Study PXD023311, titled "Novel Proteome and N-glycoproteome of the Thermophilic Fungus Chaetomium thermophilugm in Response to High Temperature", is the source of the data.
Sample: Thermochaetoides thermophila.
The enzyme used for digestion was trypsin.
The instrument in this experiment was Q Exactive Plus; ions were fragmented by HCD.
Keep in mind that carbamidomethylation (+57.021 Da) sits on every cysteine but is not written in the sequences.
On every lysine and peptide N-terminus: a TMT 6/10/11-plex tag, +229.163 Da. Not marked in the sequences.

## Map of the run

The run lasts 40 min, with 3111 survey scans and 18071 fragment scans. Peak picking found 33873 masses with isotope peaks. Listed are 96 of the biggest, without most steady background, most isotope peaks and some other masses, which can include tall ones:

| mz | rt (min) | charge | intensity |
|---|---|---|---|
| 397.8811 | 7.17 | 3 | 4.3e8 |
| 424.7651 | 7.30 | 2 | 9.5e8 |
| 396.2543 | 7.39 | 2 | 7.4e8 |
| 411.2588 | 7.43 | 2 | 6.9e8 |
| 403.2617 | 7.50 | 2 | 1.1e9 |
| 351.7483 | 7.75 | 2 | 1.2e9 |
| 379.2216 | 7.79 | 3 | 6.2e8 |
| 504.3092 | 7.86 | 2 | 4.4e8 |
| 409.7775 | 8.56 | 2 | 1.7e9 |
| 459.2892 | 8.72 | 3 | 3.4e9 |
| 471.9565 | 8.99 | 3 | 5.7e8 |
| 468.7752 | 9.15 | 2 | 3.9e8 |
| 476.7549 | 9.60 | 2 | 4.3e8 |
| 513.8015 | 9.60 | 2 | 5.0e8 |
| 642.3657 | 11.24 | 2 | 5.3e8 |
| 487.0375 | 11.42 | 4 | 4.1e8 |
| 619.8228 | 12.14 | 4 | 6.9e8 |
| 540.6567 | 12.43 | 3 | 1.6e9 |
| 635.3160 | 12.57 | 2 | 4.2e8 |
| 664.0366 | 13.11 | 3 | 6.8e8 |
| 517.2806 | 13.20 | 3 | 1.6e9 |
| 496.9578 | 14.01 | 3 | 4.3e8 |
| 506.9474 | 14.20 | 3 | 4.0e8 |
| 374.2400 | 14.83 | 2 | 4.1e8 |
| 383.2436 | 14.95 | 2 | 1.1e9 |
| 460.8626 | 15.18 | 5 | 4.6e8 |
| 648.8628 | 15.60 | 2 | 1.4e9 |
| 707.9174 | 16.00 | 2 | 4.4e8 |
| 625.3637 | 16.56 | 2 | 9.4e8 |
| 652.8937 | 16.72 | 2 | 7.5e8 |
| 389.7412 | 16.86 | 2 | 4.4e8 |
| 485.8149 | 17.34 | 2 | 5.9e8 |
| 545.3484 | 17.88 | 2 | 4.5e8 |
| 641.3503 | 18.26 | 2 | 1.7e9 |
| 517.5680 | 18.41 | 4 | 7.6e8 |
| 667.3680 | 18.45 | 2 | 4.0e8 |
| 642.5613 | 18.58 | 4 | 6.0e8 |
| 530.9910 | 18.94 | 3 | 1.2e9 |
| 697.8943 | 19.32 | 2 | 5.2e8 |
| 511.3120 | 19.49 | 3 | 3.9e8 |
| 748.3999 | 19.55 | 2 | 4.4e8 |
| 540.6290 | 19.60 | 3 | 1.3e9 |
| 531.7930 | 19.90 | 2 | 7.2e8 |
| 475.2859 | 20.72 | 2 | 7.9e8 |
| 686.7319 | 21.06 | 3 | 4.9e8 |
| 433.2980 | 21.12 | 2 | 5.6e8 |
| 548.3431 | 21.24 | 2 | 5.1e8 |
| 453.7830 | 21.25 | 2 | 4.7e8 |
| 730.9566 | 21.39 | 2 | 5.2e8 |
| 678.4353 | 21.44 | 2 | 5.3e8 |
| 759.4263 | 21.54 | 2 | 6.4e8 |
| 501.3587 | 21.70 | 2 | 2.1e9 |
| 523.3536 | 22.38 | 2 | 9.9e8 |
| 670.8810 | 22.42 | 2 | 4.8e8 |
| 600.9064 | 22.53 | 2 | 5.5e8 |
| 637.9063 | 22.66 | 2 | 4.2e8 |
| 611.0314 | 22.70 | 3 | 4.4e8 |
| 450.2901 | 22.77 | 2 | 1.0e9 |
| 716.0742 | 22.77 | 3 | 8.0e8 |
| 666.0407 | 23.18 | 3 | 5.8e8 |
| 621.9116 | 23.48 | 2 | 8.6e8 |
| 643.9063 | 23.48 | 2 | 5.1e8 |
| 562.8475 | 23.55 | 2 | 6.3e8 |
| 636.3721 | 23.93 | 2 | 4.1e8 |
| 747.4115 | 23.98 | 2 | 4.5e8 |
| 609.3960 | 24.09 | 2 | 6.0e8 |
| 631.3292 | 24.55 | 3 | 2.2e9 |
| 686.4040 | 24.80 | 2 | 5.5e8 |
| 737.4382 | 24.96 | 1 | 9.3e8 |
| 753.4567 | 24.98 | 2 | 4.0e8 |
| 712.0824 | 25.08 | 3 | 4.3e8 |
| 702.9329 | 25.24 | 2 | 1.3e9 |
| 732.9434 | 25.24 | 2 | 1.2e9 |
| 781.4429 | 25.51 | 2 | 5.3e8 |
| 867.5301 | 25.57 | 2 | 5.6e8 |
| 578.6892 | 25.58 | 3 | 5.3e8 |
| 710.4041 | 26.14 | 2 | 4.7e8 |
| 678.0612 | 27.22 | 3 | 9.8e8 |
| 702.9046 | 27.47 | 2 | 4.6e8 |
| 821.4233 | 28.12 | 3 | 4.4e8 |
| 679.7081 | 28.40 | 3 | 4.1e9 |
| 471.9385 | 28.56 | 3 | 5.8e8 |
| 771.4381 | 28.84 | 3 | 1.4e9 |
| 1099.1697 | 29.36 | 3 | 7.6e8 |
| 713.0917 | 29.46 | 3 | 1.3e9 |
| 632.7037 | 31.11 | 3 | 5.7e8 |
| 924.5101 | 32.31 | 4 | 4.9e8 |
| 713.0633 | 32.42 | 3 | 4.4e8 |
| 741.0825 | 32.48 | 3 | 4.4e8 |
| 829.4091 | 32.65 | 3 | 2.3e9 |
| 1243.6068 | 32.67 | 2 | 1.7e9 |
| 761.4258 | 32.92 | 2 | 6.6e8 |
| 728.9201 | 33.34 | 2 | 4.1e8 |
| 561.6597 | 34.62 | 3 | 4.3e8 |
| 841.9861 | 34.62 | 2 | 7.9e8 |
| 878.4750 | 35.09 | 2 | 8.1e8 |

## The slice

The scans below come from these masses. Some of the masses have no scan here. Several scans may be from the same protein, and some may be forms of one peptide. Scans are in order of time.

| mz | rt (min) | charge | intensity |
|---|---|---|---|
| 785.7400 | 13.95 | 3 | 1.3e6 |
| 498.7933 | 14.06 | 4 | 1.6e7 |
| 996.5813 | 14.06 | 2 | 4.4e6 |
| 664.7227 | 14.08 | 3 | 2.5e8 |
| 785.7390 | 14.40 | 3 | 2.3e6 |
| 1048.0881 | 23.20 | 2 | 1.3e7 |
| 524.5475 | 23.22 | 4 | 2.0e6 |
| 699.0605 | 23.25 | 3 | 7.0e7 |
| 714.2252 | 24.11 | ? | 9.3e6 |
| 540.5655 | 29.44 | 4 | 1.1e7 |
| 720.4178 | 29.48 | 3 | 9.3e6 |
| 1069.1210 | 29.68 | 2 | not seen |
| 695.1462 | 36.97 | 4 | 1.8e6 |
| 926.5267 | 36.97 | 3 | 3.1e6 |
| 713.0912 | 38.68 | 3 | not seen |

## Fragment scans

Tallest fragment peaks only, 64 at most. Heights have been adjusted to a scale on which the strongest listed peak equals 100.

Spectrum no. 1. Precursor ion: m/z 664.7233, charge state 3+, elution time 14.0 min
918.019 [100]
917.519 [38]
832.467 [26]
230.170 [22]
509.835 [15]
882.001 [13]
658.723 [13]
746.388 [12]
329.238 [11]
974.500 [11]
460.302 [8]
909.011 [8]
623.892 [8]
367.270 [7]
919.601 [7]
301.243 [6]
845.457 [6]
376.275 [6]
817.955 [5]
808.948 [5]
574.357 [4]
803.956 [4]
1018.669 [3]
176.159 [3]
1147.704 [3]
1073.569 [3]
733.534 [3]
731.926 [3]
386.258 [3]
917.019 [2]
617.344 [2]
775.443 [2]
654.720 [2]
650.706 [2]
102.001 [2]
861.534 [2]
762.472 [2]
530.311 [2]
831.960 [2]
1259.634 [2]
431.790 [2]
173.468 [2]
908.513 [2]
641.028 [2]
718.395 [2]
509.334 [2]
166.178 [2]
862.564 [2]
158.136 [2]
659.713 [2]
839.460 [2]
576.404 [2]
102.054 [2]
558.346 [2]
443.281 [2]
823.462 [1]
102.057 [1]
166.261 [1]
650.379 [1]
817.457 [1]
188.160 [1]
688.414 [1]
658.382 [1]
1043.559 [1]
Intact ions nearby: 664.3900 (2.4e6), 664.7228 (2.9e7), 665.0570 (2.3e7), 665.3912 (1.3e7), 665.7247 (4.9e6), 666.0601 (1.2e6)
Peak annotations: immonium E = 102.054; intact tag = 230.170; a1 = 301.243; b1 = 329.238; y2(2+) = 367.270; y1 = 376.275; b2 = 386.258; y3(2+) = 431.790; b3 = 443.281; y4(2+) = 460.302; y5(2+) = 509.835; b4 = 530.311; y6(2+) = 574.357; b5 = 617.344; y7(2+) = 623.892; prec-H2O(3+) = 658.723; y8(2+) = 688.414; a6 = 718.395; y9(2+) = 731.926; y2 = 733.534; b6 = 746.388; y10(2+) = 775.443; y11(2+) = 803.956; b12(2+) = 808.948; a7 = 817.457; y12-H2O(2+) = 823.462; y12(2+) = 832.467; b7 = 845.457; y4 = 919.601; b8 = 974.500; y5 = 1018.669; b9 = 1073.569; y6 = 1147.704; b11 = 1259.634
Peptide matches:
1) VGGSSEVEVGEKK	99%
Source protein: Mitochondrial heat shock protein 60-like protein (CTHT_0006080, G0RYB3, Chaetomium thermophilum)

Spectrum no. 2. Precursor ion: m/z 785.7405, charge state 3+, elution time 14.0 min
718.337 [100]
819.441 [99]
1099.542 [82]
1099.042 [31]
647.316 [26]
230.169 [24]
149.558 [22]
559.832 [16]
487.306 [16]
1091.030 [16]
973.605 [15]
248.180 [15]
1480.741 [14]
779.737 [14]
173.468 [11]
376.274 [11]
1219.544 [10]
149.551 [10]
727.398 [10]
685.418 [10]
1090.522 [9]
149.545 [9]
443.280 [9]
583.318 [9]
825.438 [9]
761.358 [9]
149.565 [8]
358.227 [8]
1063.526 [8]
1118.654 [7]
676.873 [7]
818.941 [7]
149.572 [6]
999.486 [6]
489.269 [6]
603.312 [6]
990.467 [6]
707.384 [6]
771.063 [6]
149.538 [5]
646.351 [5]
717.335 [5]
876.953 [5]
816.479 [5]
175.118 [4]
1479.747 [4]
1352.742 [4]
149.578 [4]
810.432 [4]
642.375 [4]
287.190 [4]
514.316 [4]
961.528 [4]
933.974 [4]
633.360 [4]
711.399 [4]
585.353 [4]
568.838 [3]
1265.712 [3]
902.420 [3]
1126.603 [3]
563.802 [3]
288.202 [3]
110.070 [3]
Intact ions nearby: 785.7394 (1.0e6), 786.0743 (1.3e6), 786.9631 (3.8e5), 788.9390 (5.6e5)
Peak annotations: intact tag = 230.169; b1 = 287.190; b2 = 358.227; y1 = 376.274; y2 = 487.306; b3 = 489.269; y5-H2O(2+) = 559.832; y5(2+) = 568.838; b4 = 603.312; y6(2+) = 633.360; y7(2+) = 676.873; b5 = 718.337; y8(2+) = 727.398; prec-H2O(3+) = 779.737; y10-H2O(2+) = 810.432; y10(2+) = 819.441; y11(2+) = 876.953; b7 = 902.420; y12(2+) = 933.974; y4 = 973.605; b14(2+) = 990.467; y13(2+) = 999.486; y5-H2O = 1118.654; b10 = 1219.544; y6 = 1265.712; y7 = 1352.742
Peptide matches:
1) GAMNDPSTSEYEKE(-18.01)K	80%
2) GAMNDPSTSEYE(-18.01)KEK	10%
The doubt is over which residue is modified.
Source protein: Mitochondrial heat shock protein 60-like protein (CTHT_0006080, G0RYB3, Chaetomium thermophilum)

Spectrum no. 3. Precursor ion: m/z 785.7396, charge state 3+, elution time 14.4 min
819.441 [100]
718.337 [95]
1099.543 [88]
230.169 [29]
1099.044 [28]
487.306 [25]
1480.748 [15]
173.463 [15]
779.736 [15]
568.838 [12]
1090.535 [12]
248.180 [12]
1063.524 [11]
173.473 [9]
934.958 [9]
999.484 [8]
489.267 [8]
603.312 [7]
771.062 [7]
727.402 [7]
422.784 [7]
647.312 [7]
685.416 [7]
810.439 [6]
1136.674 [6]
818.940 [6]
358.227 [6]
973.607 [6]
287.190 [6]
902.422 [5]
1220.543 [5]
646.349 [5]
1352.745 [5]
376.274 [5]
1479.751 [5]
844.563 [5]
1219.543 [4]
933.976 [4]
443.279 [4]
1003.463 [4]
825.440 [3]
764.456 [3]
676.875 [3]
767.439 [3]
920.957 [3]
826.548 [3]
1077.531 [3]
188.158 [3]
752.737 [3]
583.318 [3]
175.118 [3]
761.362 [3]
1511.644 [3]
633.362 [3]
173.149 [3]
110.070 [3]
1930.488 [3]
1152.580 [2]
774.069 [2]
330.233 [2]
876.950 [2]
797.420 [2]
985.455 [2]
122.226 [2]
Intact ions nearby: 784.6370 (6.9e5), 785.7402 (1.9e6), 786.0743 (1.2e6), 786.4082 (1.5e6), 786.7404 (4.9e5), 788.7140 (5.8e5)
Peak annotations: intact tag = 230.169; b1 = 287.190; a2 = 330.233; b2 = 358.227; y1 = 376.274; y3(2+) = 422.784; y2 = 487.306; b3 = 489.267; y5(2+) = 568.838; b4 = 603.312; y6(2+) = 633.362; y7(2+) = 676.875; b5 = 718.337; y8(2+) = 727.402; prec-H2O(3+) = 779.736; y10-H2O(2+) = 810.439; y10(2+) = 819.441; y3-H2O = 826.548; y3 = 844.563; y11(2+) = 876.950; b7 = 902.422; y12(2+) = 933.976; b13(2+) = 934.958; y4 = 973.607; b8-H2O = 985.455; b8 = 1003.463; y5 = 1136.674; b10 = 1219.543; b10 M+1 = 1220.543; y7 = 1352.745; b12 = 1511.644
Peptide matches:
1) GAMNDPSTSEYEKE(-18.01)K	90%
Source protein: Mitochondrial heat shock protein 60-like protein (CTHT_0006080, G0RYB3, Chaetomium thermophilum)

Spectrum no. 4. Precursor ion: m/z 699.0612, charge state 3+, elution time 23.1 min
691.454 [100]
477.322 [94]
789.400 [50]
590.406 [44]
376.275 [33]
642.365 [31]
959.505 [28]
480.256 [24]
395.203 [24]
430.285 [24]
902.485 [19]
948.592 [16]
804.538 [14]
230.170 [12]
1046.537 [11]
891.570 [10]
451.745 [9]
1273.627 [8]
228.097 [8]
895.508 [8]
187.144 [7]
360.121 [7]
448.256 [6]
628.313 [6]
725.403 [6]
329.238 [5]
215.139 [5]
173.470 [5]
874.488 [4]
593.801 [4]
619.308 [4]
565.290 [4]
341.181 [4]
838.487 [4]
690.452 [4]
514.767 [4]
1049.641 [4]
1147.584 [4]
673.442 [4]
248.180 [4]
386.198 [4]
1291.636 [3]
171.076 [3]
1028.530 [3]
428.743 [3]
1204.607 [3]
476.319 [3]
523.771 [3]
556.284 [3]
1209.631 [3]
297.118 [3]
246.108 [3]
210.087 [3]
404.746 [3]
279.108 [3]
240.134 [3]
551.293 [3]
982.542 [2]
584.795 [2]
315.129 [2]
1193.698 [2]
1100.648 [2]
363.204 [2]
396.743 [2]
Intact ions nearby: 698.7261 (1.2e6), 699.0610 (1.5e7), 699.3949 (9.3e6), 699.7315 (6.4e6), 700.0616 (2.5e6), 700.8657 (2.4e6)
Peak annotations: internal IT-CO = 187.144; internal IT = 215.139; internal GST-H2O = 228.097; intact tag = 230.170; internal GST = 246.108; b1 = 329.238; internal PDM(+15.99) = 360.121; y1 = 376.275; b2 = 430.285; y2 = 477.322; y3 = 590.406; b4 = 642.365; y4-H2O = 673.442; y4 = 691.454; b5-CH4SO = 725.403; b5 = 789.400; y5 = 804.538; b6-CH4SO = 838.487; a6 = 874.488; y6 = 891.570; b7-CH4SO = 895.508; b6 = 902.485; y7 = 948.592; b7 = 959.505; b8-CH4SO = 982.542; b8-H2O = 1028.530; b8 = 1046.537; y8 = 1049.641; b9 = 1147.584; y10 = 1193.698; b10 = 1204.607; b11-H2O = 1273.627; b11 = 1291.636
Peptide matches:
1) VTPDM(+15.99)LGSTGSITITK	99%
Source protein: Mitochondrial heat shock protein 60-like protein (CTHT_0006080, G0RYB3, Chaetomium thermophilum)

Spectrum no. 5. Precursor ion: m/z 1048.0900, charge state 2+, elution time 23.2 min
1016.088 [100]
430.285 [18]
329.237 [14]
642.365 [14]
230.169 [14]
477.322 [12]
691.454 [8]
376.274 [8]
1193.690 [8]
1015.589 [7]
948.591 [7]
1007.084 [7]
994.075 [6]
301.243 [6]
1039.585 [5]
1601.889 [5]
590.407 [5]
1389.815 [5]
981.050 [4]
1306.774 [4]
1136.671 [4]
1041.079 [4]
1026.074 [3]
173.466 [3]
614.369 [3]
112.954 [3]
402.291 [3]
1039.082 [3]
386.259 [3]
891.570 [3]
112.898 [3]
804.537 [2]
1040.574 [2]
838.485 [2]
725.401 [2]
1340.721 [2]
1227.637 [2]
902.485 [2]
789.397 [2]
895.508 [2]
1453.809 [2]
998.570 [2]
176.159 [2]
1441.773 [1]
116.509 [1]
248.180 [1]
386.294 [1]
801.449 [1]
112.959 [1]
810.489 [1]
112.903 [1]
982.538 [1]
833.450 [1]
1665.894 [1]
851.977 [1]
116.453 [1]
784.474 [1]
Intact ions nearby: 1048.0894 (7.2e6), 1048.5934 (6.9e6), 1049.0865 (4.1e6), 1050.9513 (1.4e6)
The same neutral mass as scan 4, at another charge and at about the same time. Recurring here: scan 4's y1, y2, y3, y4, y5, y6, y7 and y10.
Peak annotations: intact tag = 230.169; a1 = 301.243; b1 = 329.237; y1 = 376.274; a2 = 402.291; b2 = 430.285; y2 = 477.322; y3 = 590.407; a4 = 614.369; b4 = 642.365; y4 = 691.454; b5-CH4SO = 725.401; b5 = 789.397; y14-CH4SO(2+) = 801.449; y5 = 804.537; y14(2+) = 833.450; b6-CH4SO = 838.485; y6 = 891.570; b7-CH4SO = 895.508; b6 = 902.485; y7 = 948.591; b8-CH4SO = 982.538; prec-CH4SO(2+) = 1016.088; prec-H2O(2+) = 1039.082; prec-H2O(2+) M+1 = 1039.585; y9 = 1136.671; y10 = 1193.690; b11-CH4SO = 1227.637; y11 = 1306.774; b12-CH4SO = 1340.721; y12-CH4SO = 1389.815; b13-CH4SO = 1441.773; y12 = 1453.809; y14-CH4SO = 1601.889; y14 = 1665.894
Peptide matches:
1) VTPDM(+15.99)LGSTGSITITK	99%
Source protein: Mitochondrial heat shock protein 60-like protein (CTHT_0006080, G0RYB3, Chaetomium thermophilum)

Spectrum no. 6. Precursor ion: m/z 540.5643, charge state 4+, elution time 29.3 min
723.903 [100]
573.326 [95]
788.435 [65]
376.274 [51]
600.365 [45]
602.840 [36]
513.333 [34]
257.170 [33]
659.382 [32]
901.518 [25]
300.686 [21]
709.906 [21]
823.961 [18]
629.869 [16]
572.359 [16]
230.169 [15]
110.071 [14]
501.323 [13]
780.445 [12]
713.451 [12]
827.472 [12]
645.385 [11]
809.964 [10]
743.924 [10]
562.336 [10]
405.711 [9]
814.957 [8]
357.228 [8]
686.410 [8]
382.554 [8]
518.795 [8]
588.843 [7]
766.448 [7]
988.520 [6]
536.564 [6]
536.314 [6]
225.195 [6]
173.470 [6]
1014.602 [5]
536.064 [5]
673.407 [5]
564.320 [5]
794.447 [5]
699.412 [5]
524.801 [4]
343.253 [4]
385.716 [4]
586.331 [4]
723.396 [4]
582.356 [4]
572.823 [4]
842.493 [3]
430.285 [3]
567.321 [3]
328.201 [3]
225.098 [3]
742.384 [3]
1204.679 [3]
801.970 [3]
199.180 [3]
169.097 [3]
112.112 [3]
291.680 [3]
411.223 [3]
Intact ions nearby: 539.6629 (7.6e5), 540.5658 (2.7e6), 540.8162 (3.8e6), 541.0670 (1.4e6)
Peak annotations: none
Peptide matches: unknown

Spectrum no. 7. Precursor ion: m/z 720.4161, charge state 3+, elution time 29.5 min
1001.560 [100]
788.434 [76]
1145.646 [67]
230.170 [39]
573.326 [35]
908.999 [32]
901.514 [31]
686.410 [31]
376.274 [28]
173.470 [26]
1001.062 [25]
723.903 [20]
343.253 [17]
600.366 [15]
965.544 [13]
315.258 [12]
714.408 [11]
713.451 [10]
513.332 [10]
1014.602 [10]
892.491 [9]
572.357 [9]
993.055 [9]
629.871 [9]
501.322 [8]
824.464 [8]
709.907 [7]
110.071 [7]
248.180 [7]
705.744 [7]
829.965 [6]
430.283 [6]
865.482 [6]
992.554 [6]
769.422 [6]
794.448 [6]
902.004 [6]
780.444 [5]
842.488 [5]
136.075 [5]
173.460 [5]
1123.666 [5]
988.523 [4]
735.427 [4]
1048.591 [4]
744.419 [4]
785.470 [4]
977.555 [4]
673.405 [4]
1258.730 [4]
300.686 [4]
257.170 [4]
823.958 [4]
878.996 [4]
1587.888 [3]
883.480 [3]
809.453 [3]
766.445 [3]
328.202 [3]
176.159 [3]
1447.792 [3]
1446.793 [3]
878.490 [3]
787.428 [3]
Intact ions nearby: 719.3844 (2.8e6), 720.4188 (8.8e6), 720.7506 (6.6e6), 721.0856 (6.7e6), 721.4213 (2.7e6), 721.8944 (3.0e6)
Peak annotations: immonium H = 110.071; intact tag = 230.170; y2(2+) = 257.170; y3(2+) = 300.686; a1 = 315.258; b1 = 343.253; y1 = 376.274; b2 = 430.283; b3 = 501.322; y2 = 513.332; b4 = 572.357; y8(2+) = 573.326; y3 = 600.366; y9(2+) = 629.871; b5 = 673.405; y10(2+) = 686.410; y4 = 713.451; prec-H2O(3+) = 714.408; b6 = 788.434; y12(2+) = 794.448; y13(2+) = 829.965; y14(2+) = 865.482; b15-H2O(2+) = 883.480; b15(2+) = 892.491; b7 = 901.514; y15(2+) = 908.999; y6 = 977.555; b8 = 1014.602; y7 = 1048.591; y8 = 1145.646; y9 = 1258.730; b12 = 1446.793; b12 M+1 = 1447.792; y12 = 1587.888
Peptide matches:
1) ISAATDIIPALEISHK and a sodium ion in place of a proton (+21.982 Da), position not fixed by the fragments	90%
Source protein: Mitochondrial heat shock protein 60-like protein (CTHT_0006080, G0RYB3, Chaetomium thermophilum)

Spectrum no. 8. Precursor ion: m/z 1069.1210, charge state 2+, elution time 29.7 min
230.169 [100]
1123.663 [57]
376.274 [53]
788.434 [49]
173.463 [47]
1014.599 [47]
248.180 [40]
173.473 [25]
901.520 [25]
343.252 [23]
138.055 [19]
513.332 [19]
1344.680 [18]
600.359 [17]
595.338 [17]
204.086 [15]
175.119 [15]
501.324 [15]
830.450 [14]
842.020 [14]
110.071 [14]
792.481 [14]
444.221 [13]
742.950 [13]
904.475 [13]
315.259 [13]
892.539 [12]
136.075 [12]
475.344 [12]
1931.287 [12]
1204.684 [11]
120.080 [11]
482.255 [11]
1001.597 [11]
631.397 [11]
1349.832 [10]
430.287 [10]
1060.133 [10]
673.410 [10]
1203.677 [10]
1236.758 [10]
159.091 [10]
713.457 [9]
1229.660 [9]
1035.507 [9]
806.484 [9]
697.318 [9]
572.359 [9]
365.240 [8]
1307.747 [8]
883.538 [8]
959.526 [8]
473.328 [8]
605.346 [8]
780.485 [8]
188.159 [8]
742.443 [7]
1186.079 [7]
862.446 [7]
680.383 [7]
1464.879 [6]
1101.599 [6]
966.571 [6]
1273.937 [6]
Relative to scan 7, the neutral mass is about 22.00 Da lighter. The peaks in common include scan 7's b5, b6, b7, b8, y1, y2, y3 and y4. Moved by the same mass: that scan's y8 to 1123.663, y9 to 1236.758.
Peak annotations: immonium H = 110.071; intact tag = 230.169; a1 = 315.259; b1 = 343.252; y1 = 376.274; b2 = 430.287; a3 = 473.328; b3 = 501.324; y2 = 513.332; b4 = 572.359; y3 = 600.359; b5 = 673.410; y4 = 713.457; b6 = 788.434; b7 = 901.520; b8 = 1014.599; prec-H2O(2+) = 1060.133; y8 = 1123.663; y9 = 1236.758; y10 = 1349.832; y11 = 1464.879
Peptide matches:
1) ISAATDIIPALEISHK	90%
Source protein: Mitochondrial heat shock protein 60-like protein (CTHT_0006080, G0RYB3, Chaetomium thermophilum)

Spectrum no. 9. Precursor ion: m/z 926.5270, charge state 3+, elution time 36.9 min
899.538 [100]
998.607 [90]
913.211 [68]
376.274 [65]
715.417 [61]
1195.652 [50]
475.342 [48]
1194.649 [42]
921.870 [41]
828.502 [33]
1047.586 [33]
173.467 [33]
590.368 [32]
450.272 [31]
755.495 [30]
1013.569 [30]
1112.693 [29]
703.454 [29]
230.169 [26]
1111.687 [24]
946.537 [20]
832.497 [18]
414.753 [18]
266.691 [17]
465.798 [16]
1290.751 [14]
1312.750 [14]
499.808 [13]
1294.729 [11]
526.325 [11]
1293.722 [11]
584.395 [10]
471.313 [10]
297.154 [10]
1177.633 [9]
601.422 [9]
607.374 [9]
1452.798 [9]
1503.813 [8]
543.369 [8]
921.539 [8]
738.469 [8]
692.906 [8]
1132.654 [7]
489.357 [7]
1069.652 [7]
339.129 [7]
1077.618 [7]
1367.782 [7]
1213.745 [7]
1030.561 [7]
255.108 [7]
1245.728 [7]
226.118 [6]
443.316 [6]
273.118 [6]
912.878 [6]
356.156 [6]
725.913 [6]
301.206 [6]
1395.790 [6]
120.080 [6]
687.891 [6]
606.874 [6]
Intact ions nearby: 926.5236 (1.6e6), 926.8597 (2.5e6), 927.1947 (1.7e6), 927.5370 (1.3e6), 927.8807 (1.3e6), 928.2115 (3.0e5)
Peak annotations: immonium F = 120.080; intact tag = 230.169; internal TNG-H2O = 255.108; internal TNG = 273.118; y1 = 376.274; y2 = 475.342; b3 = 543.369; y3 = 590.368; y4 = 703.454; b5 = 715.417; b6 = 828.502; y5 = 832.497; b7 = 899.538; y6 = 946.537; b8 = 998.607; y7-NH3 = 1030.561; y7 = 1047.586; b9 = 1111.687; b9 M+1 = 1112.693; y8-NH3 = 1177.633; y8 = 1194.649; y8 M+1 = 1195.652; y9 = 1293.722; y9 M+1 = 1294.729
Peptide matches:
1) SILGDIAVLTNGTVFTNELDVK	99%
Source protein: Mitochondrial heat shock protein 60-like protein (CTHT_0006080, G0RYB3, Chaetomium thermophilum)

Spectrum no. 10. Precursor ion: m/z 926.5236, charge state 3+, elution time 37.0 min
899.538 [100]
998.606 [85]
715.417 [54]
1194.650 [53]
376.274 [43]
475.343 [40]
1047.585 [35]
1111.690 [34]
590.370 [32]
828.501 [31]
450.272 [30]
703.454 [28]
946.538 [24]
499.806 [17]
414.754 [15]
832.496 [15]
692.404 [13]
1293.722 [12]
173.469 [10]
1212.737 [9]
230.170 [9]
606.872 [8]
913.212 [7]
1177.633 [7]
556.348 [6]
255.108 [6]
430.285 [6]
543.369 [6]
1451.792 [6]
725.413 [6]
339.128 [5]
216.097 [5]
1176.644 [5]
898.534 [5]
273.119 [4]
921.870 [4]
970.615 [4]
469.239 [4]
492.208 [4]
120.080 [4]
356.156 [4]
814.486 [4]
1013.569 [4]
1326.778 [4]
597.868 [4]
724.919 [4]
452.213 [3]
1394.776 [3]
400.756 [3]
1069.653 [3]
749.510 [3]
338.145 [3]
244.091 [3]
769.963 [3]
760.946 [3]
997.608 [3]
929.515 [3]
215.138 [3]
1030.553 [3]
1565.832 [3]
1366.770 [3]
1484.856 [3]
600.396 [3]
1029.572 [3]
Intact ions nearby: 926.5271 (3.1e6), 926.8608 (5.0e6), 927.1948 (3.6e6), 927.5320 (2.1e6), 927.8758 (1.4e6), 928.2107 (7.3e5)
The same precursor as scan 9 and at about the same time. Shared peaks include that scan's y2, y3, y4, y5, y6, y7, y8 and y9.
Peak annotations: immonium F = 120.080; internal LT = 215.138; internal TN = 216.097; intact tag = 230.170; internal NE = 244.091; internal TNG-H2O = 255.108; internal TNG = 273.119; y1 = 376.274; b2 = 430.285; y2 = 475.343; internal FTNE = 492.208; b3 = 543.369; y3 = 590.370; b4 = 600.396; y4 = 703.454; b5 = 715.417; y5-H2O = 814.486; b6 = 828.501; y5 = 832.496; b7 = 899.538; y6-NH3 = 929.515; y6 = 946.538; a8 = 970.615; b8 = 998.606; y7-H2O = 1029.572; y7-NH3 = 1030.553; y7 = 1047.585; b9 = 1111.690; y8-H2O = 1176.644; y8-NH3 = 1177.633; y8 = 1194.650; b10 = 1212.737; y9 = 1293.722; b11 = 1326.778; b12-NH3 = 1366.770; y10 = 1394.776; y11 = 1451.792; b13 = 1484.856; y12 = 1565.832
Peptide matches:
1) SILGDIAVLTNGTVFTNELDVK	99%
Source protein: Mitochondrial heat shock protein 60-like protein (CTHT_0006080, G0RYB3, Chaetomium thermophilum)

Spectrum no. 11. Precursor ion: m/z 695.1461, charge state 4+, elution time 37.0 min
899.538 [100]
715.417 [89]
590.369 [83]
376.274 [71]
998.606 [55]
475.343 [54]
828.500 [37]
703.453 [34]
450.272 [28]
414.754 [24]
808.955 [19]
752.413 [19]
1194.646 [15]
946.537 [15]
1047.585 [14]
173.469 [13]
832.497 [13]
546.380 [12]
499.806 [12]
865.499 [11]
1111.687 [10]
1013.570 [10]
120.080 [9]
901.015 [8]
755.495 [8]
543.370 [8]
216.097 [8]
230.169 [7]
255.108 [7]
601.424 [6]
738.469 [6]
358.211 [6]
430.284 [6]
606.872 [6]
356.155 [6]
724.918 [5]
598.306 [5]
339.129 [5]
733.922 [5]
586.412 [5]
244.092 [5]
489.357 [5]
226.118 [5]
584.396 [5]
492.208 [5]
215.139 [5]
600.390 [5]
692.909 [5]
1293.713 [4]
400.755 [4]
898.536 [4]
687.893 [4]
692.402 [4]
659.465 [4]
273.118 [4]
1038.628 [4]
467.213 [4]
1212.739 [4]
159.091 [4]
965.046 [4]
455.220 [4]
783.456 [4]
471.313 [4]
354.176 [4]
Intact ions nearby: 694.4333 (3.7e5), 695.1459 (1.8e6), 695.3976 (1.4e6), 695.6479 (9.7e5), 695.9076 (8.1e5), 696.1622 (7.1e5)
The same neutral mass as scan 9, at another charge and at about the same time. Recurring here: that scan's y2, y3, y4, y5, y6, y7, y8 and y9.
Peak annotations: immonium F = 120.080; internal LT = 215.139; internal TN = 216.097; intact tag = 230.169; internal NE = 244.092; internal TNG-H2O = 255.108; internal TNG = 273.118; y1 = 376.274; b2 = 430.284; y2 = 475.343; internal FTNE = 492.208; b3 = 543.370; y3 = 590.369; b4 = 600.390; y4 = 703.453; b5 = 715.417; b6 = 828.500; y5 = 832.497; b7 = 899.538; y6 = 946.537; b8 = 998.606; y7 = 1047.585; b9 = 1111.687; y8 = 1194.646; b10 = 1212.739; y9 = 1293.713
Peptide matches:
1) SILGDIAVLTNGTVFTNELDVK	99%
Source protein: Mitochondrial heat shock protein 60-like protein (CTHT_0006080, G0RYB3, Chaetomium thermophilum)

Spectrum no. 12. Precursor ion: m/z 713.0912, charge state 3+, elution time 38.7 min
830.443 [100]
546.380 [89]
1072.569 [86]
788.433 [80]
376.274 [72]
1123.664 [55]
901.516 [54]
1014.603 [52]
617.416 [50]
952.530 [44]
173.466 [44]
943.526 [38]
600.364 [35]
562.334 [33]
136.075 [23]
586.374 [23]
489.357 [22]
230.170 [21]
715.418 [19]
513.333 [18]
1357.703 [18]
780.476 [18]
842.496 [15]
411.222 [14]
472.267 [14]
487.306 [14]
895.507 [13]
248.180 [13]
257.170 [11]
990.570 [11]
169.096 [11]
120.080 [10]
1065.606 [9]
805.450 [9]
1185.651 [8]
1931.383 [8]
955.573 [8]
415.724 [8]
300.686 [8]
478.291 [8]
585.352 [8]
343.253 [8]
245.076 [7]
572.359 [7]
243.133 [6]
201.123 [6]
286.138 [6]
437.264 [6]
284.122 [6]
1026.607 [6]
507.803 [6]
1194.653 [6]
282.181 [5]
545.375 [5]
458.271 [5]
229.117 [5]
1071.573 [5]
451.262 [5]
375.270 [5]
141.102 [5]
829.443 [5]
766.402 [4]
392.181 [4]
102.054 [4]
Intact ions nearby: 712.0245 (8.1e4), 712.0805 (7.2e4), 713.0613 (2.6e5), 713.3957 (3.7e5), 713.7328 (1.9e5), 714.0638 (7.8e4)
The same neutral mass as scan 8, in a different charge state, but 9 min later. Recurring here: scan 8's b4, b6, b7, b8, y1, y2, y3 and y8.
Peak annotations: immonium E = 102.054; intact tag = 230.170; y2(2+) = 257.170; internal IPA = 282.181; y3(2+) = 300.686; b1 = 343.253; y1 = 376.274; internal PALE = 411.222; y6(2+) = 478.291; y2 = 513.333; y8(2+) = 562.334; b4 = 572.359; y3 = 600.364; b6 = 788.433; y5 = 842.496; b7 = 901.516; y6 = 955.573; b8 = 1014.603; y7 = 1026.607; y8 = 1123.664
Peptide matches:
1) ISAATDIIPALEISHK	99%
Source protein: Mitochondrial heat shock protein 60-like protein (CTHT_0006080, G0RYB3, Chaetomium thermophilum)
Probable co-eluting peptide: GSLVEDIEIGDYAGIK (3+, m/z 713.06): b3 = 487.306; y2 = 489.357; y3 = 546.380; b4 = 586.374; y4 = 617.416; b5 = 715.418; y5 = 780.476; b6 = 830.443; y6 = 895.507; b7 = 943.526; y7 = 952.530; y8 = 1065.606; b8 = 1072.569; b9 = 1185.651; y9 = 1194.653; b11 = 1357.703

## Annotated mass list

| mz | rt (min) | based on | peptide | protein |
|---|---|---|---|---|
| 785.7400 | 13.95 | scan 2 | GAMNDPSTSEYEKE(-18.01)K (site uncertain) | Mitochondrial heat shock protein 60-like protein (G0RYB3) |
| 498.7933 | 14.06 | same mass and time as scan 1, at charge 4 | VGGSSEVEVGEKK | Mitochondrial heat shock protein 60-like protein (G0RYB3) |
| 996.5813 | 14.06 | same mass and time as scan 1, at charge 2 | VGGSSEVEVGEKK | Mitochondrial heat shock protein 60-like protein (G0RYB3) |
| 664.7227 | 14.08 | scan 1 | VGGSSEVEVGEKK | Mitochondrial heat shock protein 60-like protein (G0RYB3) |
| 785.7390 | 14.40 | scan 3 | GAMNDPSTSEYEKE(-18.01)K | Mitochondrial heat shock protein 60-like protein (G0RYB3) |
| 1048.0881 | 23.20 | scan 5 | VTPDM(+15.99)LGSTGSITITK | Mitochondrial heat shock protein 60-like protein (G0RYB3) |
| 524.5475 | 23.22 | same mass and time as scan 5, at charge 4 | VTPDM(+15.99)LGSTGSITITK | Mitochondrial heat shock protein 60-like protein (G0RYB3) |
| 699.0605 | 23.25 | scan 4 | VTPDM(+15.99)LGSTGSITITK | Mitochondrial heat shock protein 60-like protein (G0RYB3) |
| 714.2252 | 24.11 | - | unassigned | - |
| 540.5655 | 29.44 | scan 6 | unassigned | - |
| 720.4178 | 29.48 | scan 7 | ISAATDIIPALEISHK with a sodium ion in place of a proton (+21.982 Da) (unlocalised) | Mitochondrial heat shock protein 60-like protein (G0RYB3) |
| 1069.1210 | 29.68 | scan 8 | ISAATDIIPALEISHK | Mitochondrial heat shock protein 60-like protein (G0RYB3) |
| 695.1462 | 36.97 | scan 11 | SILGDIAVLTNGTVFTNELDVK | Mitochondrial heat shock protein 60-like protein (G0RYB3) |
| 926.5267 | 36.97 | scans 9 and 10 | SILGDIAVLTNGTVFTNELDVK | Mitochondrial heat shock protein 60-like protein (G0RYB3) |
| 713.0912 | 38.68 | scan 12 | ISAATDIIPALEISHK | Mitochondrial heat shock protein 60-like protein (G0RYB3) |

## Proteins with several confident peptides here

- Scans 1, 2, 3, 4, 5, 7, 8, 9, 10, 11 and 12: 5 peptides of Mitochondrial heat shock protein 60-like protein (CTHT_0006080, G0RYB3, Chaetomium thermophilum). These scans cover residues 253-268, 313-334, 338-353, 377-391 and 408-420 of its 575 residues.